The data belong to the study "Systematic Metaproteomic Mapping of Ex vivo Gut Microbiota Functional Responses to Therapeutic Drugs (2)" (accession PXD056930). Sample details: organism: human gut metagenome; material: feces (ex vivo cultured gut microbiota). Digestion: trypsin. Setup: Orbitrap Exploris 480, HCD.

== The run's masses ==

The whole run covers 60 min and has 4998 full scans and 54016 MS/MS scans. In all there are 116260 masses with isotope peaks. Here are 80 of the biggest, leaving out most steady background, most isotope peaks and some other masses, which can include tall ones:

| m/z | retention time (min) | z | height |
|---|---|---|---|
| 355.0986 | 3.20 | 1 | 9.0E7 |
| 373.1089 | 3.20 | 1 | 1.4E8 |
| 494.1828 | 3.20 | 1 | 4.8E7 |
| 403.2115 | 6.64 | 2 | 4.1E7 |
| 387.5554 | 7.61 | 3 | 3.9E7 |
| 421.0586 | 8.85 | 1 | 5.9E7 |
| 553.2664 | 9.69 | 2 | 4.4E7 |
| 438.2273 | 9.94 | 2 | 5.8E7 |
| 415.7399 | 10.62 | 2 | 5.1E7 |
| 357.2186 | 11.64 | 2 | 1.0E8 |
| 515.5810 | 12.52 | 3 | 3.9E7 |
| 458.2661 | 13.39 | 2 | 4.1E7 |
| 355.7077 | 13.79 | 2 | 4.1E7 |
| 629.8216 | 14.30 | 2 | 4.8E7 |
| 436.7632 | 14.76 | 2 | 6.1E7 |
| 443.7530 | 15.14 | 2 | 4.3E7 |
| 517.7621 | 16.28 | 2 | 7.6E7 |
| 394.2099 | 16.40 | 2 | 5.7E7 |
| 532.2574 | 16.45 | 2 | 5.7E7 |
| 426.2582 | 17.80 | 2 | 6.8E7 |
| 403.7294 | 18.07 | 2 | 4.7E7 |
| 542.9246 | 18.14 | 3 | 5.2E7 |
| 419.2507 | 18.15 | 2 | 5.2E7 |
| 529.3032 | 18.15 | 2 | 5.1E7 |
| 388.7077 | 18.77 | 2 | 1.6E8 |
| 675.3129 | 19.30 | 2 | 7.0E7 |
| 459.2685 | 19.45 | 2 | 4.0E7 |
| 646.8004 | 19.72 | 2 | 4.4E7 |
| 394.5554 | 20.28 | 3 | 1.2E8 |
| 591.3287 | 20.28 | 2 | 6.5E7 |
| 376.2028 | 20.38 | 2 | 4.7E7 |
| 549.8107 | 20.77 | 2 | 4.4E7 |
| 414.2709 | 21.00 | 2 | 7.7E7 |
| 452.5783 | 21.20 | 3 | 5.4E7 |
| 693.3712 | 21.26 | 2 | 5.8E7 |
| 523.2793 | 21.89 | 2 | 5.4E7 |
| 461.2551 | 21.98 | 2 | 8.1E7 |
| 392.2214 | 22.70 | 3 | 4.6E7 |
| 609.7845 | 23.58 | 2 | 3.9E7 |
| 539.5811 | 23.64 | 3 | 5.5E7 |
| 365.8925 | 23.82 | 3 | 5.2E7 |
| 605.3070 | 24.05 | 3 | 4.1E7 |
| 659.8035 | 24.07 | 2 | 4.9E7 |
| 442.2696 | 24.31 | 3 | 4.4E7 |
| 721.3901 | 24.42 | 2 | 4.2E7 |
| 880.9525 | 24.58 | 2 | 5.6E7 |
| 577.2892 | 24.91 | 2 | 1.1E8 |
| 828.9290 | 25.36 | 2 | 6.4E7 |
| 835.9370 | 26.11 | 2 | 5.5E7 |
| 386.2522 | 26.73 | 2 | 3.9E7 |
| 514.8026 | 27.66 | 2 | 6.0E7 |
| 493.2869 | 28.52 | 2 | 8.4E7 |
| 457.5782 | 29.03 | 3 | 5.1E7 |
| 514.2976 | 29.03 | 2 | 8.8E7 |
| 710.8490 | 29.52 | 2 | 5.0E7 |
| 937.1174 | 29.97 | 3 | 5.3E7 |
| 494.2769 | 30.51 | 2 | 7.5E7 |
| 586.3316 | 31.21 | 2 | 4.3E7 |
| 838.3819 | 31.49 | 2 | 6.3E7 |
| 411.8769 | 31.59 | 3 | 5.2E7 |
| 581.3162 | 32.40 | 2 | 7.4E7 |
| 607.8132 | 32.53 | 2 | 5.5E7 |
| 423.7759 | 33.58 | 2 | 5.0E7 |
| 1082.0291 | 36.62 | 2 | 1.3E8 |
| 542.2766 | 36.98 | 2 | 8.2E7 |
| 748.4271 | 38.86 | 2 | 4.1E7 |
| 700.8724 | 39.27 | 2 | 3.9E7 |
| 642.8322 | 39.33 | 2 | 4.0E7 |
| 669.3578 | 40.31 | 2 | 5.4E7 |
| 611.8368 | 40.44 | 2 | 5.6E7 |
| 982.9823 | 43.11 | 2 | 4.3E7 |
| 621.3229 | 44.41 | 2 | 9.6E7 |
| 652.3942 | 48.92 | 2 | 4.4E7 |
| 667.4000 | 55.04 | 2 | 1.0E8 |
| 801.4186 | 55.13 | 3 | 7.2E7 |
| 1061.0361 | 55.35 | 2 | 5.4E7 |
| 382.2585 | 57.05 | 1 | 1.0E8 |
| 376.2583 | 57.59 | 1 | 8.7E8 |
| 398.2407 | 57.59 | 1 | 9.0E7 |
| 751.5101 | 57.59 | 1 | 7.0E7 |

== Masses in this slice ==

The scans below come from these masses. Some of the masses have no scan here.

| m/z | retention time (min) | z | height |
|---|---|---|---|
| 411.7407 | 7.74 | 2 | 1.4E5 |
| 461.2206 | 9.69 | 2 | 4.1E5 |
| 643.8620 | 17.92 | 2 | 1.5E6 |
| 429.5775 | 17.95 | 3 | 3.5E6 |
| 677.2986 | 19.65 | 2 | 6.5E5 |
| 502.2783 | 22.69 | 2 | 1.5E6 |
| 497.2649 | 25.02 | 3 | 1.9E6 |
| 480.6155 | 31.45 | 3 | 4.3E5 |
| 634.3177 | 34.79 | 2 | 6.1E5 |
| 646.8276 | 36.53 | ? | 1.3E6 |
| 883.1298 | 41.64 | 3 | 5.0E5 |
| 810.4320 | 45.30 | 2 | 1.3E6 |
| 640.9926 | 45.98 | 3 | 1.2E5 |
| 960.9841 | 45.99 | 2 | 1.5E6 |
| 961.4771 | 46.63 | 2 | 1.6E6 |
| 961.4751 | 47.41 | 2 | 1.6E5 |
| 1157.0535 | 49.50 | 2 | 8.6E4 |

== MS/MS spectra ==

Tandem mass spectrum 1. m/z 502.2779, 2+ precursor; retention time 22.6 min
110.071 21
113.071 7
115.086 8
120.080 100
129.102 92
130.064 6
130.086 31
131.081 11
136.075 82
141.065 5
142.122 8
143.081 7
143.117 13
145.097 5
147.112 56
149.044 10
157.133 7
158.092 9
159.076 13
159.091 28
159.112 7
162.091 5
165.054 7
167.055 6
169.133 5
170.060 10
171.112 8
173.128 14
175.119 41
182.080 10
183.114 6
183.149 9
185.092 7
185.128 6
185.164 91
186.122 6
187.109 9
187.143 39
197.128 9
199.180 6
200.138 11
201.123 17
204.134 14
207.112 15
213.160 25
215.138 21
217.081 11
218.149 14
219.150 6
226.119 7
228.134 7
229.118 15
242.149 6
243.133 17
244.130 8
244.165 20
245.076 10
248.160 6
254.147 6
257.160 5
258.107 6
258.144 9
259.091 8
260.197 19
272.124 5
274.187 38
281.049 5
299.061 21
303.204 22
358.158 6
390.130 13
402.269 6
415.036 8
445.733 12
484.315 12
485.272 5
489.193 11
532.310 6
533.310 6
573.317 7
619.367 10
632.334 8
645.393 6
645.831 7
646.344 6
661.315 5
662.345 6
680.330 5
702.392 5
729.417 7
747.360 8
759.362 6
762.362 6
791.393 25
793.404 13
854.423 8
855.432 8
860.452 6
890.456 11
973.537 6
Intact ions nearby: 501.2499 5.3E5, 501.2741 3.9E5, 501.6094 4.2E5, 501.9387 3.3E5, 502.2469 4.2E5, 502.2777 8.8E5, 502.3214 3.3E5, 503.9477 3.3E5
Top candidate: IVEEMVVGK
Probability: 0.99
Assignments: 129.102: y1-H2O; 185.164: a2; 147.112: y1; 130.086: y1-NH3; 213.160: b2; 791.393: y7; 303.204: y3; 204.134: y2; 390.130: internal EEM; 445.733: y8²⁺; 890.456: y8; 187.109: y2-NH3; 533.310: y5; 186.122: y2-H2O; 662.345: y6; 358.158: internal VEE; 402.269: y4

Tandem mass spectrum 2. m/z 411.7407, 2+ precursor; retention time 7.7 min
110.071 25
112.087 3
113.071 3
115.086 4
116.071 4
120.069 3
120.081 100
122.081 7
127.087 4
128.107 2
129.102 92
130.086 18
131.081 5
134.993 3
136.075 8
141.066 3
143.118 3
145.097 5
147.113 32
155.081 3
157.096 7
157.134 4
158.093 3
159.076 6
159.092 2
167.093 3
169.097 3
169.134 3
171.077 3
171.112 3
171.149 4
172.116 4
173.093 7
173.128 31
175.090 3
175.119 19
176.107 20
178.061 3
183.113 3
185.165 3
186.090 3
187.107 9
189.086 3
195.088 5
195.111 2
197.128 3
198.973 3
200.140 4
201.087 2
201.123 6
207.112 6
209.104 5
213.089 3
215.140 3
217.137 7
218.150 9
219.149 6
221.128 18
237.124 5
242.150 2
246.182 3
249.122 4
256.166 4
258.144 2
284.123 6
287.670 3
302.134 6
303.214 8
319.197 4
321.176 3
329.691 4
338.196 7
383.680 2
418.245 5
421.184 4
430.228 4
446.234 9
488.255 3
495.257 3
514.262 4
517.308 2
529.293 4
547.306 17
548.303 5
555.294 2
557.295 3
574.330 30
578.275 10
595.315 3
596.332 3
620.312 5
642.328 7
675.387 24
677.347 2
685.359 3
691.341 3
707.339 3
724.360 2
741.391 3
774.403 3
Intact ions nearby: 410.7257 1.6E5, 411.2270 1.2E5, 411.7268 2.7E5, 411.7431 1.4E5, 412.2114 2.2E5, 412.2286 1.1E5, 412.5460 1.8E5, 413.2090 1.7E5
Top candidate: unidentified

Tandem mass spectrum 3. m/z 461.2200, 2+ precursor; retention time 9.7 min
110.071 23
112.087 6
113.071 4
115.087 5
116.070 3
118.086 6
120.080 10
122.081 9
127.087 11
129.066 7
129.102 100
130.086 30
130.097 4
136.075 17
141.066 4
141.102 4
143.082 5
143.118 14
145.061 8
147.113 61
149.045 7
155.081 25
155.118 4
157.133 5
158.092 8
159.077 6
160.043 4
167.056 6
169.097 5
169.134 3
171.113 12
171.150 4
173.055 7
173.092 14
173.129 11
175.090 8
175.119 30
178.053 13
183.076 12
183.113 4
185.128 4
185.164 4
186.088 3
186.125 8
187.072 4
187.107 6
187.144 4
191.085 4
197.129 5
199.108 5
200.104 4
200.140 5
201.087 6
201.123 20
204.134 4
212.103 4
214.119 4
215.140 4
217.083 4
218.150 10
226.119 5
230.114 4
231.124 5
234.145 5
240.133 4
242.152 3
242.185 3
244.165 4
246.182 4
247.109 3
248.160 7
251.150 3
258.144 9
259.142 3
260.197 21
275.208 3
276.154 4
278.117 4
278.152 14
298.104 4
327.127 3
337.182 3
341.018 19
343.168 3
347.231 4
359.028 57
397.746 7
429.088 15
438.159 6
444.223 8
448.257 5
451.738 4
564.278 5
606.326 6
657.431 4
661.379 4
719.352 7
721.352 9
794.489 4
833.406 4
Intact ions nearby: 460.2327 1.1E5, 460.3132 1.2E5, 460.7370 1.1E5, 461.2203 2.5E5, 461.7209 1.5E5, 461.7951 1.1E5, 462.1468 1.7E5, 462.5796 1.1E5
Top candidate: EADGTAVMK
Probability: 0.98
Assignments: 129.102: y1-H2O; 147.113: y1; 130.086: y1-NH3; 278.152: y2; 173.092: a2; 183.076: b2-H2O; 721.352: y7; 201.087: b2; 606.326: y6; 448.257: y4; 298.104: b3-H2O

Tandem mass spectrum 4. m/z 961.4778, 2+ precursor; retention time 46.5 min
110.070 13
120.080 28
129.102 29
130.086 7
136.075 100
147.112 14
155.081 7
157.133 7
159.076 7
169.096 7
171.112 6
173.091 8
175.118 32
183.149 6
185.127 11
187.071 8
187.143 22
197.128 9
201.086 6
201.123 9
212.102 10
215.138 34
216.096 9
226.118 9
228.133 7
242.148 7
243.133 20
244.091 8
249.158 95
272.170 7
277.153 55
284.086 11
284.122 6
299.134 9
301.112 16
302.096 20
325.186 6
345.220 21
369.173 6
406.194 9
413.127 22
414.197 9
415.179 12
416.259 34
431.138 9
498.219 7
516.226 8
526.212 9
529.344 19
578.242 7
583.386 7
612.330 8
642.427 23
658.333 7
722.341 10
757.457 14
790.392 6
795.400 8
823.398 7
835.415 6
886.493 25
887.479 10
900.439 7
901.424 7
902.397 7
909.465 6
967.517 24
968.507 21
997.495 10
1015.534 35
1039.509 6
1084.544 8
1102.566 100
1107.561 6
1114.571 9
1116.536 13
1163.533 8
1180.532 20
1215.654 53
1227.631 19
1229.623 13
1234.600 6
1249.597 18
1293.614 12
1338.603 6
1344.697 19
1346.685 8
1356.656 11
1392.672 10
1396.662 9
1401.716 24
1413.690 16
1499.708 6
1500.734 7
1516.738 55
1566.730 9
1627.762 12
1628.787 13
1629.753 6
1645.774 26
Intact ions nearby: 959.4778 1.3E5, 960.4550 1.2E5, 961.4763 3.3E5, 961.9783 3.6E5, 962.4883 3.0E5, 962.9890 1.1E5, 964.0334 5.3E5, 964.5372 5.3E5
Top candidate: YLEN(deam)GELSEEDIIAGLR
Probability: 0.99
Assignments: 136.075: Y immonium; 1102.566: y10; 249.158: a2; 277.153: b2; 1516.738: y14; 1215.654: y11; 1015.534: y9; 215.138: internal LE-CO; 416.259: y4; 175.118: y1; 1645.774: y15; 886.493: y8; 1401.716: y13; 642.427: y6; 345.220: y3; 302.096: internal EN(deam)G; 243.133: internal LE; 529.344: y5; 1344.697: y12; 757.457: y7; 415.179: internal LEN(deam)G; 1627.762: y15-H2O; 185.127: internal IA; 284.086: internal EN(deam)G-H2O; 406.194: b3; 201.123: internal LS; 431.138: internal EN(deam)GE; 187.071: internal GE; 242.148: internal IAG; 159.076: internal GE-CO; 578.242: b5; 157.133: internal IA-CO; 823.398: y15²⁺; 171.112: internal GL; 1499.708: y14-NH3

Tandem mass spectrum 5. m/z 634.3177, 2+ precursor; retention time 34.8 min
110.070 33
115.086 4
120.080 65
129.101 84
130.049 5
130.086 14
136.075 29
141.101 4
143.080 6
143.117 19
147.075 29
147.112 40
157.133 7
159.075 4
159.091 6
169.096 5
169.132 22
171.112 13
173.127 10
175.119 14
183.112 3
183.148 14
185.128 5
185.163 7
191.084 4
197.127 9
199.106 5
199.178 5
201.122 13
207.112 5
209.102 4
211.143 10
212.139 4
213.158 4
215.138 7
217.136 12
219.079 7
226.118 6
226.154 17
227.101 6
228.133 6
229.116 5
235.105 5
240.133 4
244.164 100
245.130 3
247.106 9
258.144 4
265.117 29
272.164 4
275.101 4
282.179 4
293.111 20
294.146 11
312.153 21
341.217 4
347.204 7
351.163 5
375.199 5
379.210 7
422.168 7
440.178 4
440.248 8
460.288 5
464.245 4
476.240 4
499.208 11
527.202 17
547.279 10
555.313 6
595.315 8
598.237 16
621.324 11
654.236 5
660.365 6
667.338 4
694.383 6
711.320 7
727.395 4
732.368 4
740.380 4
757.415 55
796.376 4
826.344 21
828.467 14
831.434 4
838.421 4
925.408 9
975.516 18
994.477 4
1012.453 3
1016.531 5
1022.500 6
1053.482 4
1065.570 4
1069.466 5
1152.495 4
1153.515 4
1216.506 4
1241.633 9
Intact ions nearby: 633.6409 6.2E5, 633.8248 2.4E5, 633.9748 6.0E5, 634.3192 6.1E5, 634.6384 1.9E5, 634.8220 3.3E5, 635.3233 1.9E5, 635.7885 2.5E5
Top candidate: EYFAPLAEATR
Probability: 0.99
Assignments: 120.080: F immonium; 757.415: y7; 136.075: Y immonium; 265.117: a2; 293.111: b2; 975.516: y9; 175.119: y1; 547.279: y5; 379.210: y7²⁺; 422.168: b3-H2O; 347.204: y3; 660.365: y6; 275.101: b2-H2O; 476.240: y4; 740.380: y7-NH3; 440.178: b3; 282.179: internal APL

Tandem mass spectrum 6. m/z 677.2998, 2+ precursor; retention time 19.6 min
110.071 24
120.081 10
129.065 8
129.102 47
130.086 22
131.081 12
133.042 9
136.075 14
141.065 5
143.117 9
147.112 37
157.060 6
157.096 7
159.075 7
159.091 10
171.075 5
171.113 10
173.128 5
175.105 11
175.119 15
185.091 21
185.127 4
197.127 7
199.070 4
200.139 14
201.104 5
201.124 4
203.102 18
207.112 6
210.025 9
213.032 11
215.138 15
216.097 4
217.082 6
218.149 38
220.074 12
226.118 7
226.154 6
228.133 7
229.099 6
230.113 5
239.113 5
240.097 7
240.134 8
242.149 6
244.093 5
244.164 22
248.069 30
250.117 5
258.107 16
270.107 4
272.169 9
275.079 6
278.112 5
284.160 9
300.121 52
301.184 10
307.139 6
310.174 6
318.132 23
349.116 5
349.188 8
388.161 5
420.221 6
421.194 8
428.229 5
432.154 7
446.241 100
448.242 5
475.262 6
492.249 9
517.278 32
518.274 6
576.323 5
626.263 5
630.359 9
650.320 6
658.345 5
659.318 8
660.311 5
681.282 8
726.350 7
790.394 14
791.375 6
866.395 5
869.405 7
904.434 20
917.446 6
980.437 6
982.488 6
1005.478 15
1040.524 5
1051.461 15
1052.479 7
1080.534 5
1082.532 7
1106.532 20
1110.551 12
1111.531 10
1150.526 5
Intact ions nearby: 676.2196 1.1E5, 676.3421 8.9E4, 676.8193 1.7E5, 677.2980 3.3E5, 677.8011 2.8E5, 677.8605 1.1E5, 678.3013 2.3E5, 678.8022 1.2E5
Top candidate: SC(cam)TTNC(cam)LAPMAK
Probability: 0.99
Assignments: 446.241: y4; 129.102: y1-H2O; 218.149: y2; 147.112: y1; 517.278: y5; 248.069: b2; 130.086: y1-NH3; 1106.532: y10; 904.434: y8; 1005.478: y9; 790.394: y7; 200.139: y2-H2O; 220.074: a2; 133.042: C(cam) immonium; 630.359: y6; 349.188: y3; 432.154: b4-H2O; 388.161: internal NC(cam)L; 349.116: b3; 428.229: y4-H2O; 201.124: y2-NH3

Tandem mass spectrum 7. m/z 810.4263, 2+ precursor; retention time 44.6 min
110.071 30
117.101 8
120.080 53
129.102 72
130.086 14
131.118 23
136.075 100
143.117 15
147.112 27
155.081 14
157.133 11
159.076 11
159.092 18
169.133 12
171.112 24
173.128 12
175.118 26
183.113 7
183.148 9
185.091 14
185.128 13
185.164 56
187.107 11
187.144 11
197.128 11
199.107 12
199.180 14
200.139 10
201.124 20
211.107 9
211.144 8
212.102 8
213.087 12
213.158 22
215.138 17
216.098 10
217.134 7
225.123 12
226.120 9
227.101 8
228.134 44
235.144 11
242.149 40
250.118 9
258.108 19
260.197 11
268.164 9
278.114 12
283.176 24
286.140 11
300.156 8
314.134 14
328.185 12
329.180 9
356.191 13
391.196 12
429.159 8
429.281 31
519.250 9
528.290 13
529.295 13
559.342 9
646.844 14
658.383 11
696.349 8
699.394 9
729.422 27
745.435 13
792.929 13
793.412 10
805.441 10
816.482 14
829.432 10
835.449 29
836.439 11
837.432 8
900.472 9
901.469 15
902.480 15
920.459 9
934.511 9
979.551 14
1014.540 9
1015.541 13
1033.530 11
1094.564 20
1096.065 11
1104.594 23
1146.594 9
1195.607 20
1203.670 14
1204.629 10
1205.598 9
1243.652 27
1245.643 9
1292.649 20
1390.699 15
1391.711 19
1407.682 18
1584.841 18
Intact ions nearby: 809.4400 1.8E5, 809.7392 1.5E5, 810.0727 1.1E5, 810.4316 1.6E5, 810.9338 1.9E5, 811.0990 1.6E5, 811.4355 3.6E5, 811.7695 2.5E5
Top candidate: IVDPTDYASVVAEIK
Probability: 0.99
Assignments: 136.075: Y immonium; 129.102: y1-H2O; 185.164: a2; 147.112: y1; 213.158: b2; 1292.649: y12; 1195.607: y11; 1094.564: y10; 1391.711: y13-NH3+i; 1407.682: y13; 1390.699: y13-NH3; 314.134: internal DPT; 816.482: y8; 646.844: y12²⁺; 979.551: y9; 130.086: y1-NH3; 745.435: y7; 328.185: b3; 260.197: y2; 559.342: y5; 300.156: internal VAE; 429.159: internal DPTD

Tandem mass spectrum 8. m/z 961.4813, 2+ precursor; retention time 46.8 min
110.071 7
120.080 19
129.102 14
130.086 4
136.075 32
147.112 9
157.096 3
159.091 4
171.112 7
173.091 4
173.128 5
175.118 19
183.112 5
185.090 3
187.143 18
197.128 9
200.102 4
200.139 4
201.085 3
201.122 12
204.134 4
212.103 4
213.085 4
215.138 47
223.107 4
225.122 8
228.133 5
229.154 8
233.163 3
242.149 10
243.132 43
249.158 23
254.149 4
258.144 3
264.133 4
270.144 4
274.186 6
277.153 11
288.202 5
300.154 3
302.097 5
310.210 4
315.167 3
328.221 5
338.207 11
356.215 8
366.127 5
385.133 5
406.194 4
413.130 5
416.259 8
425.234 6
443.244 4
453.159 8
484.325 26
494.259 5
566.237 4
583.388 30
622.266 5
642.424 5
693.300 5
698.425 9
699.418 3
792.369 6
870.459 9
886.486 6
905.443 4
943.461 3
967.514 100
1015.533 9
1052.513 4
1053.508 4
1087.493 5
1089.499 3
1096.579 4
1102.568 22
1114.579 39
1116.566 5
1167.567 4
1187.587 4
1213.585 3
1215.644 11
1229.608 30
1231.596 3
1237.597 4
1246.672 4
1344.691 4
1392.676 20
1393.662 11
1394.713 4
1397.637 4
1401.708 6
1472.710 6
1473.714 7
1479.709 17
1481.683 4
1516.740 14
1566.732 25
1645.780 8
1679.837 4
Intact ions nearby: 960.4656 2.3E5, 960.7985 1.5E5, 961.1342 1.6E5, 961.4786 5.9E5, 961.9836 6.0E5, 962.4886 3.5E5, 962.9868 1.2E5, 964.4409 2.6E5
The same precursor as scan 4 and at about the same time. The peaks in common include that scan's y8, y9, y10, y11, y12, y13, y14 and y15.
Top candidate: YLEN(deam)GELSEEDIIAGLR
Probability: 0.90
Assignments: 136.075: Y immonium; 249.158: a2; 1102.568: y10; 175.118: y1; 1516.740: y14; 1215.644: y11; 277.153: b2; 1015.533: y9; 1645.780: y15; 416.259: y4; 1401.708: y13; 886.486: y8; 288.202: y2; 642.424: y6; 1344.691: y12; 406.194: b3

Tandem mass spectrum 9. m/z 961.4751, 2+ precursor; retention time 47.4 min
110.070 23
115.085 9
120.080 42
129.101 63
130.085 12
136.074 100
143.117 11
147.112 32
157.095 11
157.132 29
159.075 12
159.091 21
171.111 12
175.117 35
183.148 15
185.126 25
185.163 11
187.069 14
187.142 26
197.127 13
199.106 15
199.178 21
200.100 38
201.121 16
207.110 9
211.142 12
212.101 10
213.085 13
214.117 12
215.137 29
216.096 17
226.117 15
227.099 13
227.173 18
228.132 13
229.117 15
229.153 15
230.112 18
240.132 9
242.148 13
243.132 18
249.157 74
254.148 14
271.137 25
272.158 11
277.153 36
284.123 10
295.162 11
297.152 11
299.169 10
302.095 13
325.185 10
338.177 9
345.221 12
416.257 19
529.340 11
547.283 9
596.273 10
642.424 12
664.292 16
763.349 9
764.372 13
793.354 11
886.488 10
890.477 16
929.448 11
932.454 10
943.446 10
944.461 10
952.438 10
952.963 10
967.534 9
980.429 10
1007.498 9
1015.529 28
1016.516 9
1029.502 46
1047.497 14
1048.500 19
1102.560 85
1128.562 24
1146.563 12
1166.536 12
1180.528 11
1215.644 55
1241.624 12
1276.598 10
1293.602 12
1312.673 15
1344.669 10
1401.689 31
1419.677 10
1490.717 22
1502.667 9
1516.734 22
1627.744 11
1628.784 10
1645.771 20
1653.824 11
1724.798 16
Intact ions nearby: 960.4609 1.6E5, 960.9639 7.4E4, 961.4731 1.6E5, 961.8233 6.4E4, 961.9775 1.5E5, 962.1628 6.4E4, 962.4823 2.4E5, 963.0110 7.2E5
The same precursor as scan 4. Shared peaks include that scan's y5, y6, y8, y9, y10, y11, y14 and y15.
Top candidate: YLEN(deam)GELSEEDIIAGLR
Probability: 0.99
Assignments: 136.074: Y immonium; 1102.560: y10; 249.157: a2; 1215.644: y11; 277.153: b2; 175.117: y1; 1015.529: y9; 1516.734: y14; 1645.771: y15; 416.257: y4; 302.095: internal EN(deam)G; 242.148: internal IAG; 642.424: y6; 345.221: y3; 529.340: y5; 886.488: y8

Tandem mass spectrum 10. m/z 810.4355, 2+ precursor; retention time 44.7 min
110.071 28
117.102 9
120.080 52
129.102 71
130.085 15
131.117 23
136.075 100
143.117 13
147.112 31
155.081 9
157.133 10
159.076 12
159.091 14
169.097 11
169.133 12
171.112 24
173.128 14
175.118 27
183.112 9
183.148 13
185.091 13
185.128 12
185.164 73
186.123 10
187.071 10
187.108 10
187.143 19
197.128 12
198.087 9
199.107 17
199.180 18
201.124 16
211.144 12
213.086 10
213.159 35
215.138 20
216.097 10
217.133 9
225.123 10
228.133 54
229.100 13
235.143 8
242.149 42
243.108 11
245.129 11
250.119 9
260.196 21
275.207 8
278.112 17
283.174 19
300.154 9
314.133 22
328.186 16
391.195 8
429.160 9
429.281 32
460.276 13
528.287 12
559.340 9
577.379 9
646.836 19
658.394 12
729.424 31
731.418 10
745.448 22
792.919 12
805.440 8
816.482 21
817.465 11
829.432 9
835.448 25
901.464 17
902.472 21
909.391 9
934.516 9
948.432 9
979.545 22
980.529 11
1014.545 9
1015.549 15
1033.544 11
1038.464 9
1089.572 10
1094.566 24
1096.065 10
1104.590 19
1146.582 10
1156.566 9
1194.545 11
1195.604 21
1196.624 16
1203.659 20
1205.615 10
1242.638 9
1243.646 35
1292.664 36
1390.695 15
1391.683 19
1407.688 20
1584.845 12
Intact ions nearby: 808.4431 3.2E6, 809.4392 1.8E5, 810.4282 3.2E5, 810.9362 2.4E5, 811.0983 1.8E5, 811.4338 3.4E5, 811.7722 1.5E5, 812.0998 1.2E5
The same precursor as scan 7 and at about the same time. Shared peaks include scan 7's y7, y8, y9, y10, y11, y12, y12²⁺ and y13.
Top candidate: IVDPTDYASVVAEIK
Probability: 0.99
Assignments: 136.075: Y immonium; 185.164: a2; 129.102: y1-H2O; 1292.664: y12; 213.159: b2; 147.112: y1; 1094.566: y10; 979.545: y9; 314.133: internal DPT; 745.448: y7; 1195.604: y11; 816.482: y8; 260.196: y2; 1407.688: y13; 646.836: y12²⁺; 328.186: b3; 130.085: y1-NH3; 460.276: y4; 559.340: y5; 300.154: internal VAE; 429.160: internal DPTD

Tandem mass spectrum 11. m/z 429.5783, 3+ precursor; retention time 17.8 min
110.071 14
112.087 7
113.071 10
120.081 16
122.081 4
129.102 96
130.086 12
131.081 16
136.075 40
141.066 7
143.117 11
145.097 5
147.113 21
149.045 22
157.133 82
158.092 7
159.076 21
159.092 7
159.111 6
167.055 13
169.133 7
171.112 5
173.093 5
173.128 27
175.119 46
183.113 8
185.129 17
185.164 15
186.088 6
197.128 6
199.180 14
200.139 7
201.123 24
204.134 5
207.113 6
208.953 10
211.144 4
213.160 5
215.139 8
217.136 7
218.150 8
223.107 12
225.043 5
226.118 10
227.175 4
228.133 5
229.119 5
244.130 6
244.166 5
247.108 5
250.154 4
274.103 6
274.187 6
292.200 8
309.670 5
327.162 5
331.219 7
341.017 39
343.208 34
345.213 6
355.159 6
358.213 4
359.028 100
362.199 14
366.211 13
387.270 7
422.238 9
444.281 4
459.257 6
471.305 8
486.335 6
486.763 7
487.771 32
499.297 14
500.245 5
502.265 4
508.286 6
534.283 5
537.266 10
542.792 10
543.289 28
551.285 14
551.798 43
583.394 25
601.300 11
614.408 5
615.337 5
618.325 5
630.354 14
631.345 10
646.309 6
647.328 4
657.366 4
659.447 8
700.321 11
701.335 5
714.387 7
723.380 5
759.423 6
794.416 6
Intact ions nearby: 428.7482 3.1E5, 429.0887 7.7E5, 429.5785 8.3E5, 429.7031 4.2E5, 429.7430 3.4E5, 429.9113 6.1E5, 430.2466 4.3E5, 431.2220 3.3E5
Top candidate: AIQGSVLTGERR
Probability: 0.99
Assignments: 157.133: a2; 175.119: y1; 551.798: y10²⁺; 487.771: y9²⁺; 543.289: y10-NH3²⁺; 185.129: b2; 366.211: y6²⁺; 601.300: y5-NH3; 542.792: y10-H2O²⁺; 226.118: internal GSV-H2O; 331.219: y2; 158.092: y1-NH3; 112.087: R-NH3 immonium; 714.387: y6-NH3; 244.130: internal GSV; 459.257: y8²⁺; 309.670: y5²⁺; 618.325: y5

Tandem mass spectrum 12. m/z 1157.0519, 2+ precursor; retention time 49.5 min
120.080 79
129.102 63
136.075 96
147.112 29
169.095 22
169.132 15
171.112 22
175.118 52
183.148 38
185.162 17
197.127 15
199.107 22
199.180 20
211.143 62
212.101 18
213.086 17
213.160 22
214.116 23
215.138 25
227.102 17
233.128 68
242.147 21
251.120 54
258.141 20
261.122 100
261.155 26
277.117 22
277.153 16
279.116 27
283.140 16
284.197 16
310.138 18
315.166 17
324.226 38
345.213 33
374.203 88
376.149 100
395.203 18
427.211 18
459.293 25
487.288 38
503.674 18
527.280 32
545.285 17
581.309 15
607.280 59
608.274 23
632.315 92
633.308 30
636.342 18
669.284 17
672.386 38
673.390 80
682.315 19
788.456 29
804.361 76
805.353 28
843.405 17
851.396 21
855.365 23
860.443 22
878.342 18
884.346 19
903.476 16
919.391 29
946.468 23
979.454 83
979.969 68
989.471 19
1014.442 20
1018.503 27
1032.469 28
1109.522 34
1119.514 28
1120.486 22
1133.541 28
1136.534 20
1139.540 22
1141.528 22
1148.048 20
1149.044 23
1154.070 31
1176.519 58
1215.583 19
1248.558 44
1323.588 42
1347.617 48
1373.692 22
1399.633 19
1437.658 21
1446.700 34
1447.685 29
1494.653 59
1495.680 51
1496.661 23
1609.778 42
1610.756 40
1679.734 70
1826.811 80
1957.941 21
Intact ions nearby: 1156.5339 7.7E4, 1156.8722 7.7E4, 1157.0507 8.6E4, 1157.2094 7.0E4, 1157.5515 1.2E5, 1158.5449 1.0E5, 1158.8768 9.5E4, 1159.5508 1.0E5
Top candidate: YPLIFGQGNFGSIDGDSPAAMR
Probability: 0.99
Assignments: 261.122: b2; 136.075: Y immonium; 632.315: y6; 374.203: b3; 1826.811: y18; 120.080: F immonium; 804.361: y8; 1679.734: y17; 233.128: a2; 1494.653: y15; 1176.519: y12; 175.118: y1; 1323.588: y13; 487.288: b4; 324.226: internal PLI; 919.391: y9; 1032.469: y10; 1119.514: y11; 459.293: a4; 1437.658: y14; 1014.442: y10-H2O; 258.141: internal GSI; 1148.048: p-H2O²⁺; 545.285: y5

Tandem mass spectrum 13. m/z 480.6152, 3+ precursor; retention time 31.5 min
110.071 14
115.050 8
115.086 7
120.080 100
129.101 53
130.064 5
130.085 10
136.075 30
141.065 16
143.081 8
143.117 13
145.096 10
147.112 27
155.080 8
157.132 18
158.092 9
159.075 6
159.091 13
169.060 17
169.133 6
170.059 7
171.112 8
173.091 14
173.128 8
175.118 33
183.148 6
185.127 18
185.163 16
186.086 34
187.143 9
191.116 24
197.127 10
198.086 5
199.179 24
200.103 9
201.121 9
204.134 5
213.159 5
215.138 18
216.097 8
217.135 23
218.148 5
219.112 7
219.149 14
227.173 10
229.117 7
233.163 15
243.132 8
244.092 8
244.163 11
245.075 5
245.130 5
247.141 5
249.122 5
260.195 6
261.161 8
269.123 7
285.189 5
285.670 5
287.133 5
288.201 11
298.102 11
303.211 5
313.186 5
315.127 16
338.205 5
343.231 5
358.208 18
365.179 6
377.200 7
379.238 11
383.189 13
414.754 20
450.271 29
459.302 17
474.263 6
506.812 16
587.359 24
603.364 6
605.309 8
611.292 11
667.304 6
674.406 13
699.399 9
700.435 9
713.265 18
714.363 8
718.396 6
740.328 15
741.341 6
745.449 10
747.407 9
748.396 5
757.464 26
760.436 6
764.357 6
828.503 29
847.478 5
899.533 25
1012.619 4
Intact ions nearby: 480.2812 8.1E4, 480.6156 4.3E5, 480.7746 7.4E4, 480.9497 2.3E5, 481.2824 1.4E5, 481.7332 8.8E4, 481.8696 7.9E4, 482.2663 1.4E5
Top candidate: ANELLAAGLQGVKR
Probability: 0.99
Assignments: 186.086: b2; 175.118: y1; 828.503: y8; 450.271: y9²⁺; 757.464: y7; 899.533: y9; 587.359: y5; 414.754: y8²⁺; 459.302: y4; 169.060: b2-NH3; 506.812: y10²⁺; 315.127: b3; 298.102: b3-NH3; 379.238: y7²⁺; 158.092: a2; 700.435: y6; 200.103: internal AAG; 303.211: y2; 285.189: internal GVK; 287.133: a3; 285.670: y5-NH3²⁺; 313.186: internal LAAG; 1012.619: y10

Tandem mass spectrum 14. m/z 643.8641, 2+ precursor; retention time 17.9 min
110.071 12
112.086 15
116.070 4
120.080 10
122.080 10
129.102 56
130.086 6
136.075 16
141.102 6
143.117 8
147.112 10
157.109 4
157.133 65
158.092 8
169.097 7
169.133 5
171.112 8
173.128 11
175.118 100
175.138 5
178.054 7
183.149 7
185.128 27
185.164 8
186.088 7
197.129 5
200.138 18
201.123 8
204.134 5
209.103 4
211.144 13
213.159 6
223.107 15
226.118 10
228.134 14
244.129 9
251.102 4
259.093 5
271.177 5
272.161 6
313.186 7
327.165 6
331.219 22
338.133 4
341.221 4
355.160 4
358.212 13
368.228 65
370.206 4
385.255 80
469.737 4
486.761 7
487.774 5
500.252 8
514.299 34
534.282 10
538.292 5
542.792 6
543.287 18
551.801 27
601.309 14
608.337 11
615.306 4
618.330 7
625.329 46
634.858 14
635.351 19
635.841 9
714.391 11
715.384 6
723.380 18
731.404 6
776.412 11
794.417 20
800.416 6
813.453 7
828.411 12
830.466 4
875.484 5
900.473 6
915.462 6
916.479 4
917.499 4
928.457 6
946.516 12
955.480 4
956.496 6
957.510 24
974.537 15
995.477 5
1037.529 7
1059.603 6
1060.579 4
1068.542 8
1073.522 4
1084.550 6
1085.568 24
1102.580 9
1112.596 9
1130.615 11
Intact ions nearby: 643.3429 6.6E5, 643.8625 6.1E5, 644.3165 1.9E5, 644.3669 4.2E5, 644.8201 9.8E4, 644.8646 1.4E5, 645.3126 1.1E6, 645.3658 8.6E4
The same neutral mass as scan 11, at another charge and at about the same time. The peaks in common include scan 11's b2, y1, y2, y5, y9²⁺ and y10²⁺.
Top candidate: AIQGSVLTGERR
Probability: 0.99
Assignments: 175.118: y1; 157.133: a2; 551.801: y10²⁺; 185.128: b2; 957.510: y9-NH3; 1085.568: y10-NH3; 331.219: y2; 635.351: p-NH3²⁺; 543.287: y10-NH3²⁺; 974.537: y9; 112.086: R-NH3 immonium; 634.858: p-H2O²⁺; 601.309: y5-NH3; 608.337: y11²⁺; 714.391: y6-NH3; 226.118: internal GSV-H2O; 1102.580: y10; 1112.596: b11; 244.129: internal GSV; 500.252: y4-NH3; 158.092: y1-NH3; 813.453: y7-NH3; 618.330: y5; 313.186: b3; 900.473: y8-NH3; 542.792: y10-H2O²⁺; 956.496: b10; 731.404: y6; 272.161: internal LTG; 487.774: y9²⁺; 538.292: b6-H2O; 370.206: b4; 157.109: y1-H2O; 917.499: y8

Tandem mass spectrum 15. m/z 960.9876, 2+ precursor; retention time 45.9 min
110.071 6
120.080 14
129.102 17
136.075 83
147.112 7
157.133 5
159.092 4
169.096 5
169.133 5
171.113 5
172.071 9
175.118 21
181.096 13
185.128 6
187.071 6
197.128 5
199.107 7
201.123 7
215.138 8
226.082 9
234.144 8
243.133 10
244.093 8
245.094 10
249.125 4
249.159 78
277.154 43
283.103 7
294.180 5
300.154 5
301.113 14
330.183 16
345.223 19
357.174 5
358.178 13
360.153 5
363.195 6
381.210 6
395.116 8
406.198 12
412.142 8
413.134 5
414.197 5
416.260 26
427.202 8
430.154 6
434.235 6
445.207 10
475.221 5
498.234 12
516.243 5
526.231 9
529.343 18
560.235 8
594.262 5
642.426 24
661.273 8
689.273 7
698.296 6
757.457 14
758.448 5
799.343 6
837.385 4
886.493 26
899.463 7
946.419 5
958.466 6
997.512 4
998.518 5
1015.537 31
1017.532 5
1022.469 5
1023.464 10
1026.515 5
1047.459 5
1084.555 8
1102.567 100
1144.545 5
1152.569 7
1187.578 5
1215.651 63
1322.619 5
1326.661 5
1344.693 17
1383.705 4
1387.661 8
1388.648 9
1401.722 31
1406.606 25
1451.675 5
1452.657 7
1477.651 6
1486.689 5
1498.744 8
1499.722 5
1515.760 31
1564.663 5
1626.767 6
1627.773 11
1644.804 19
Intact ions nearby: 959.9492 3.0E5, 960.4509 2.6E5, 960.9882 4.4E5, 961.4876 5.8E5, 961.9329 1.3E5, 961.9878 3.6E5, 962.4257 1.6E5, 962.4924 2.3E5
Compared with scan 9, the neutral mass is about 0.97 Da lighter. Recurring here: that scan's y3, y4, y5, y6, y8, y9, y10 and y11. Moved by the same mass: that scan's y14 to 1515.760, y15 to 1644.804.
Top candidate: YLENGELSEEDIIAGLR
Probability: 0.90
Assignments: 1102.567: y10; 136.075: Y immonium; 249.159: a2; 1215.651: y11; 277.154: b2; 1401.722: y13; 1015.537: y9; 1515.760: y14; 416.260: y4; 886.493: y8; 642.426: y6; 175.118: y1; 345.223: y3; 1644.804: y15; 529.343: y5; 1344.693: y12; 757.457: y7; 301.113: internal ENG; 406.198: b3; 1627.773: y15-NH3; 243.133: internal LE; 172.071: internal NG; 226.082: internal EN-H2O; 560.235: b5-NH3; 244.093: internal EN; 1498.744: y14-NH3; 215.138: internal LE-CO; 1084.555: y10-H2O; 689.273: b6-NH3; 201.123: internal LS; 283.103: internal ENG-H2O; 185.128: internal IA; 187.071: internal GE; 430.154: internal ENGE; 171.113: internal GL; 998.518: y9-NH3; 357.174: internal LEN; 157.133: internal IA-CO; 300.154: internal GEL; 414.197: internal LENG; 1383.705: y13-H2O

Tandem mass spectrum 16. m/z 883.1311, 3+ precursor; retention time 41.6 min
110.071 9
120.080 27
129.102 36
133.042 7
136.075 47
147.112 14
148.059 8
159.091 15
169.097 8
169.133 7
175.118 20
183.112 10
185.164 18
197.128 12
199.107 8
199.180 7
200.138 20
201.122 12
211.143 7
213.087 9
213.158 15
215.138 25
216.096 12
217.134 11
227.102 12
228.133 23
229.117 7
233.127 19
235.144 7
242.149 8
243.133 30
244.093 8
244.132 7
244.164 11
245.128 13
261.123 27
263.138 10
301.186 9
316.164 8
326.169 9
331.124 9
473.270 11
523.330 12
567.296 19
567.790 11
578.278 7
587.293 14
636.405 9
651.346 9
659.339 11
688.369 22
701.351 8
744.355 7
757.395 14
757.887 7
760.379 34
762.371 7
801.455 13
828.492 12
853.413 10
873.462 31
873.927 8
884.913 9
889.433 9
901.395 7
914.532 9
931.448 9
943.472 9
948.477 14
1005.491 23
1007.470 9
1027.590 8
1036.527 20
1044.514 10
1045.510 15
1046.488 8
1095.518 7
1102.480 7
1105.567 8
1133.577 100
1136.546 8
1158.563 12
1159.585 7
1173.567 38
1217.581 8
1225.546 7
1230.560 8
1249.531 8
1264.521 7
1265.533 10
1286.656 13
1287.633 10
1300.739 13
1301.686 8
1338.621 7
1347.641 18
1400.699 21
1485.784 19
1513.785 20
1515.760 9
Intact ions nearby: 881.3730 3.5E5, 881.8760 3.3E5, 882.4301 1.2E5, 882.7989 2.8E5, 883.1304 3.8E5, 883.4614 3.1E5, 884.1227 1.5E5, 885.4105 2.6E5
Top candidate: IELSSRQETEINLPYITADATGPK isolated at M+1
Probability: 0.99
Assignments: 1133.577: y11; 136.075: Y immonium; 1173.567: b10; 129.102: y1-H2O; 760.379: y8; 873.462: y9; 243.133: b2; 215.138: a2; 228.133: y5-H2O²⁺; 1400.699: b12; 1036.527: y10; 1513.785: b13; 567.296: y11²⁺; 1485.784: a13; 1045.510: b9+i; 757.395: b13²⁺; 147.112: y1; 587.293: b10²⁺; 1286.656: b11; 473.270: y5; 659.339: y7; 244.164: y2; 1044.514: b9; 943.472: b8; 301.186: y3; 578.278: b10-H2O²⁺

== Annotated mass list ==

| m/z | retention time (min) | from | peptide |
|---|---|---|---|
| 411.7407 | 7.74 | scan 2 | no label |
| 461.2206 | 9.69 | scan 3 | EADGTAVMK |
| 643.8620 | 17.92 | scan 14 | AIQGSVLTGERR |
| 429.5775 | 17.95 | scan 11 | AIQGSVLTGERR |
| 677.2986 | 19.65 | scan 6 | SC(cam)TTNC(cam)LAPMAK |
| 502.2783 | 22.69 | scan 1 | IVEEMVVGK |
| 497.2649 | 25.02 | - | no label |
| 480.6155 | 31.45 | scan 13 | ANELLAAGLQGVKR |
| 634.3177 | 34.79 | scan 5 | EYFAPLAEATR |
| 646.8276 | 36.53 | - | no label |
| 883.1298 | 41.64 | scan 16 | IELSSRQETEINLPYITADATGPK isolated at M+1 |
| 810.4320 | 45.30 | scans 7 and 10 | IVDPTDYASVVAEIK |
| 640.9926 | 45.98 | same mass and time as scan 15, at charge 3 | YLENGELSEEDIIAGLR |
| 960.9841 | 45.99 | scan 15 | YLENGELSEEDIIAGLR |
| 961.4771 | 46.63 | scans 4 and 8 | YLEN(deam)GELSEEDIIAGLR |
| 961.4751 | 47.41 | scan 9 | YLEN(deam)GELSEEDIIAGLR |
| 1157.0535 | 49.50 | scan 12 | YPLIFGQGNFGSIDGDSPAAMR |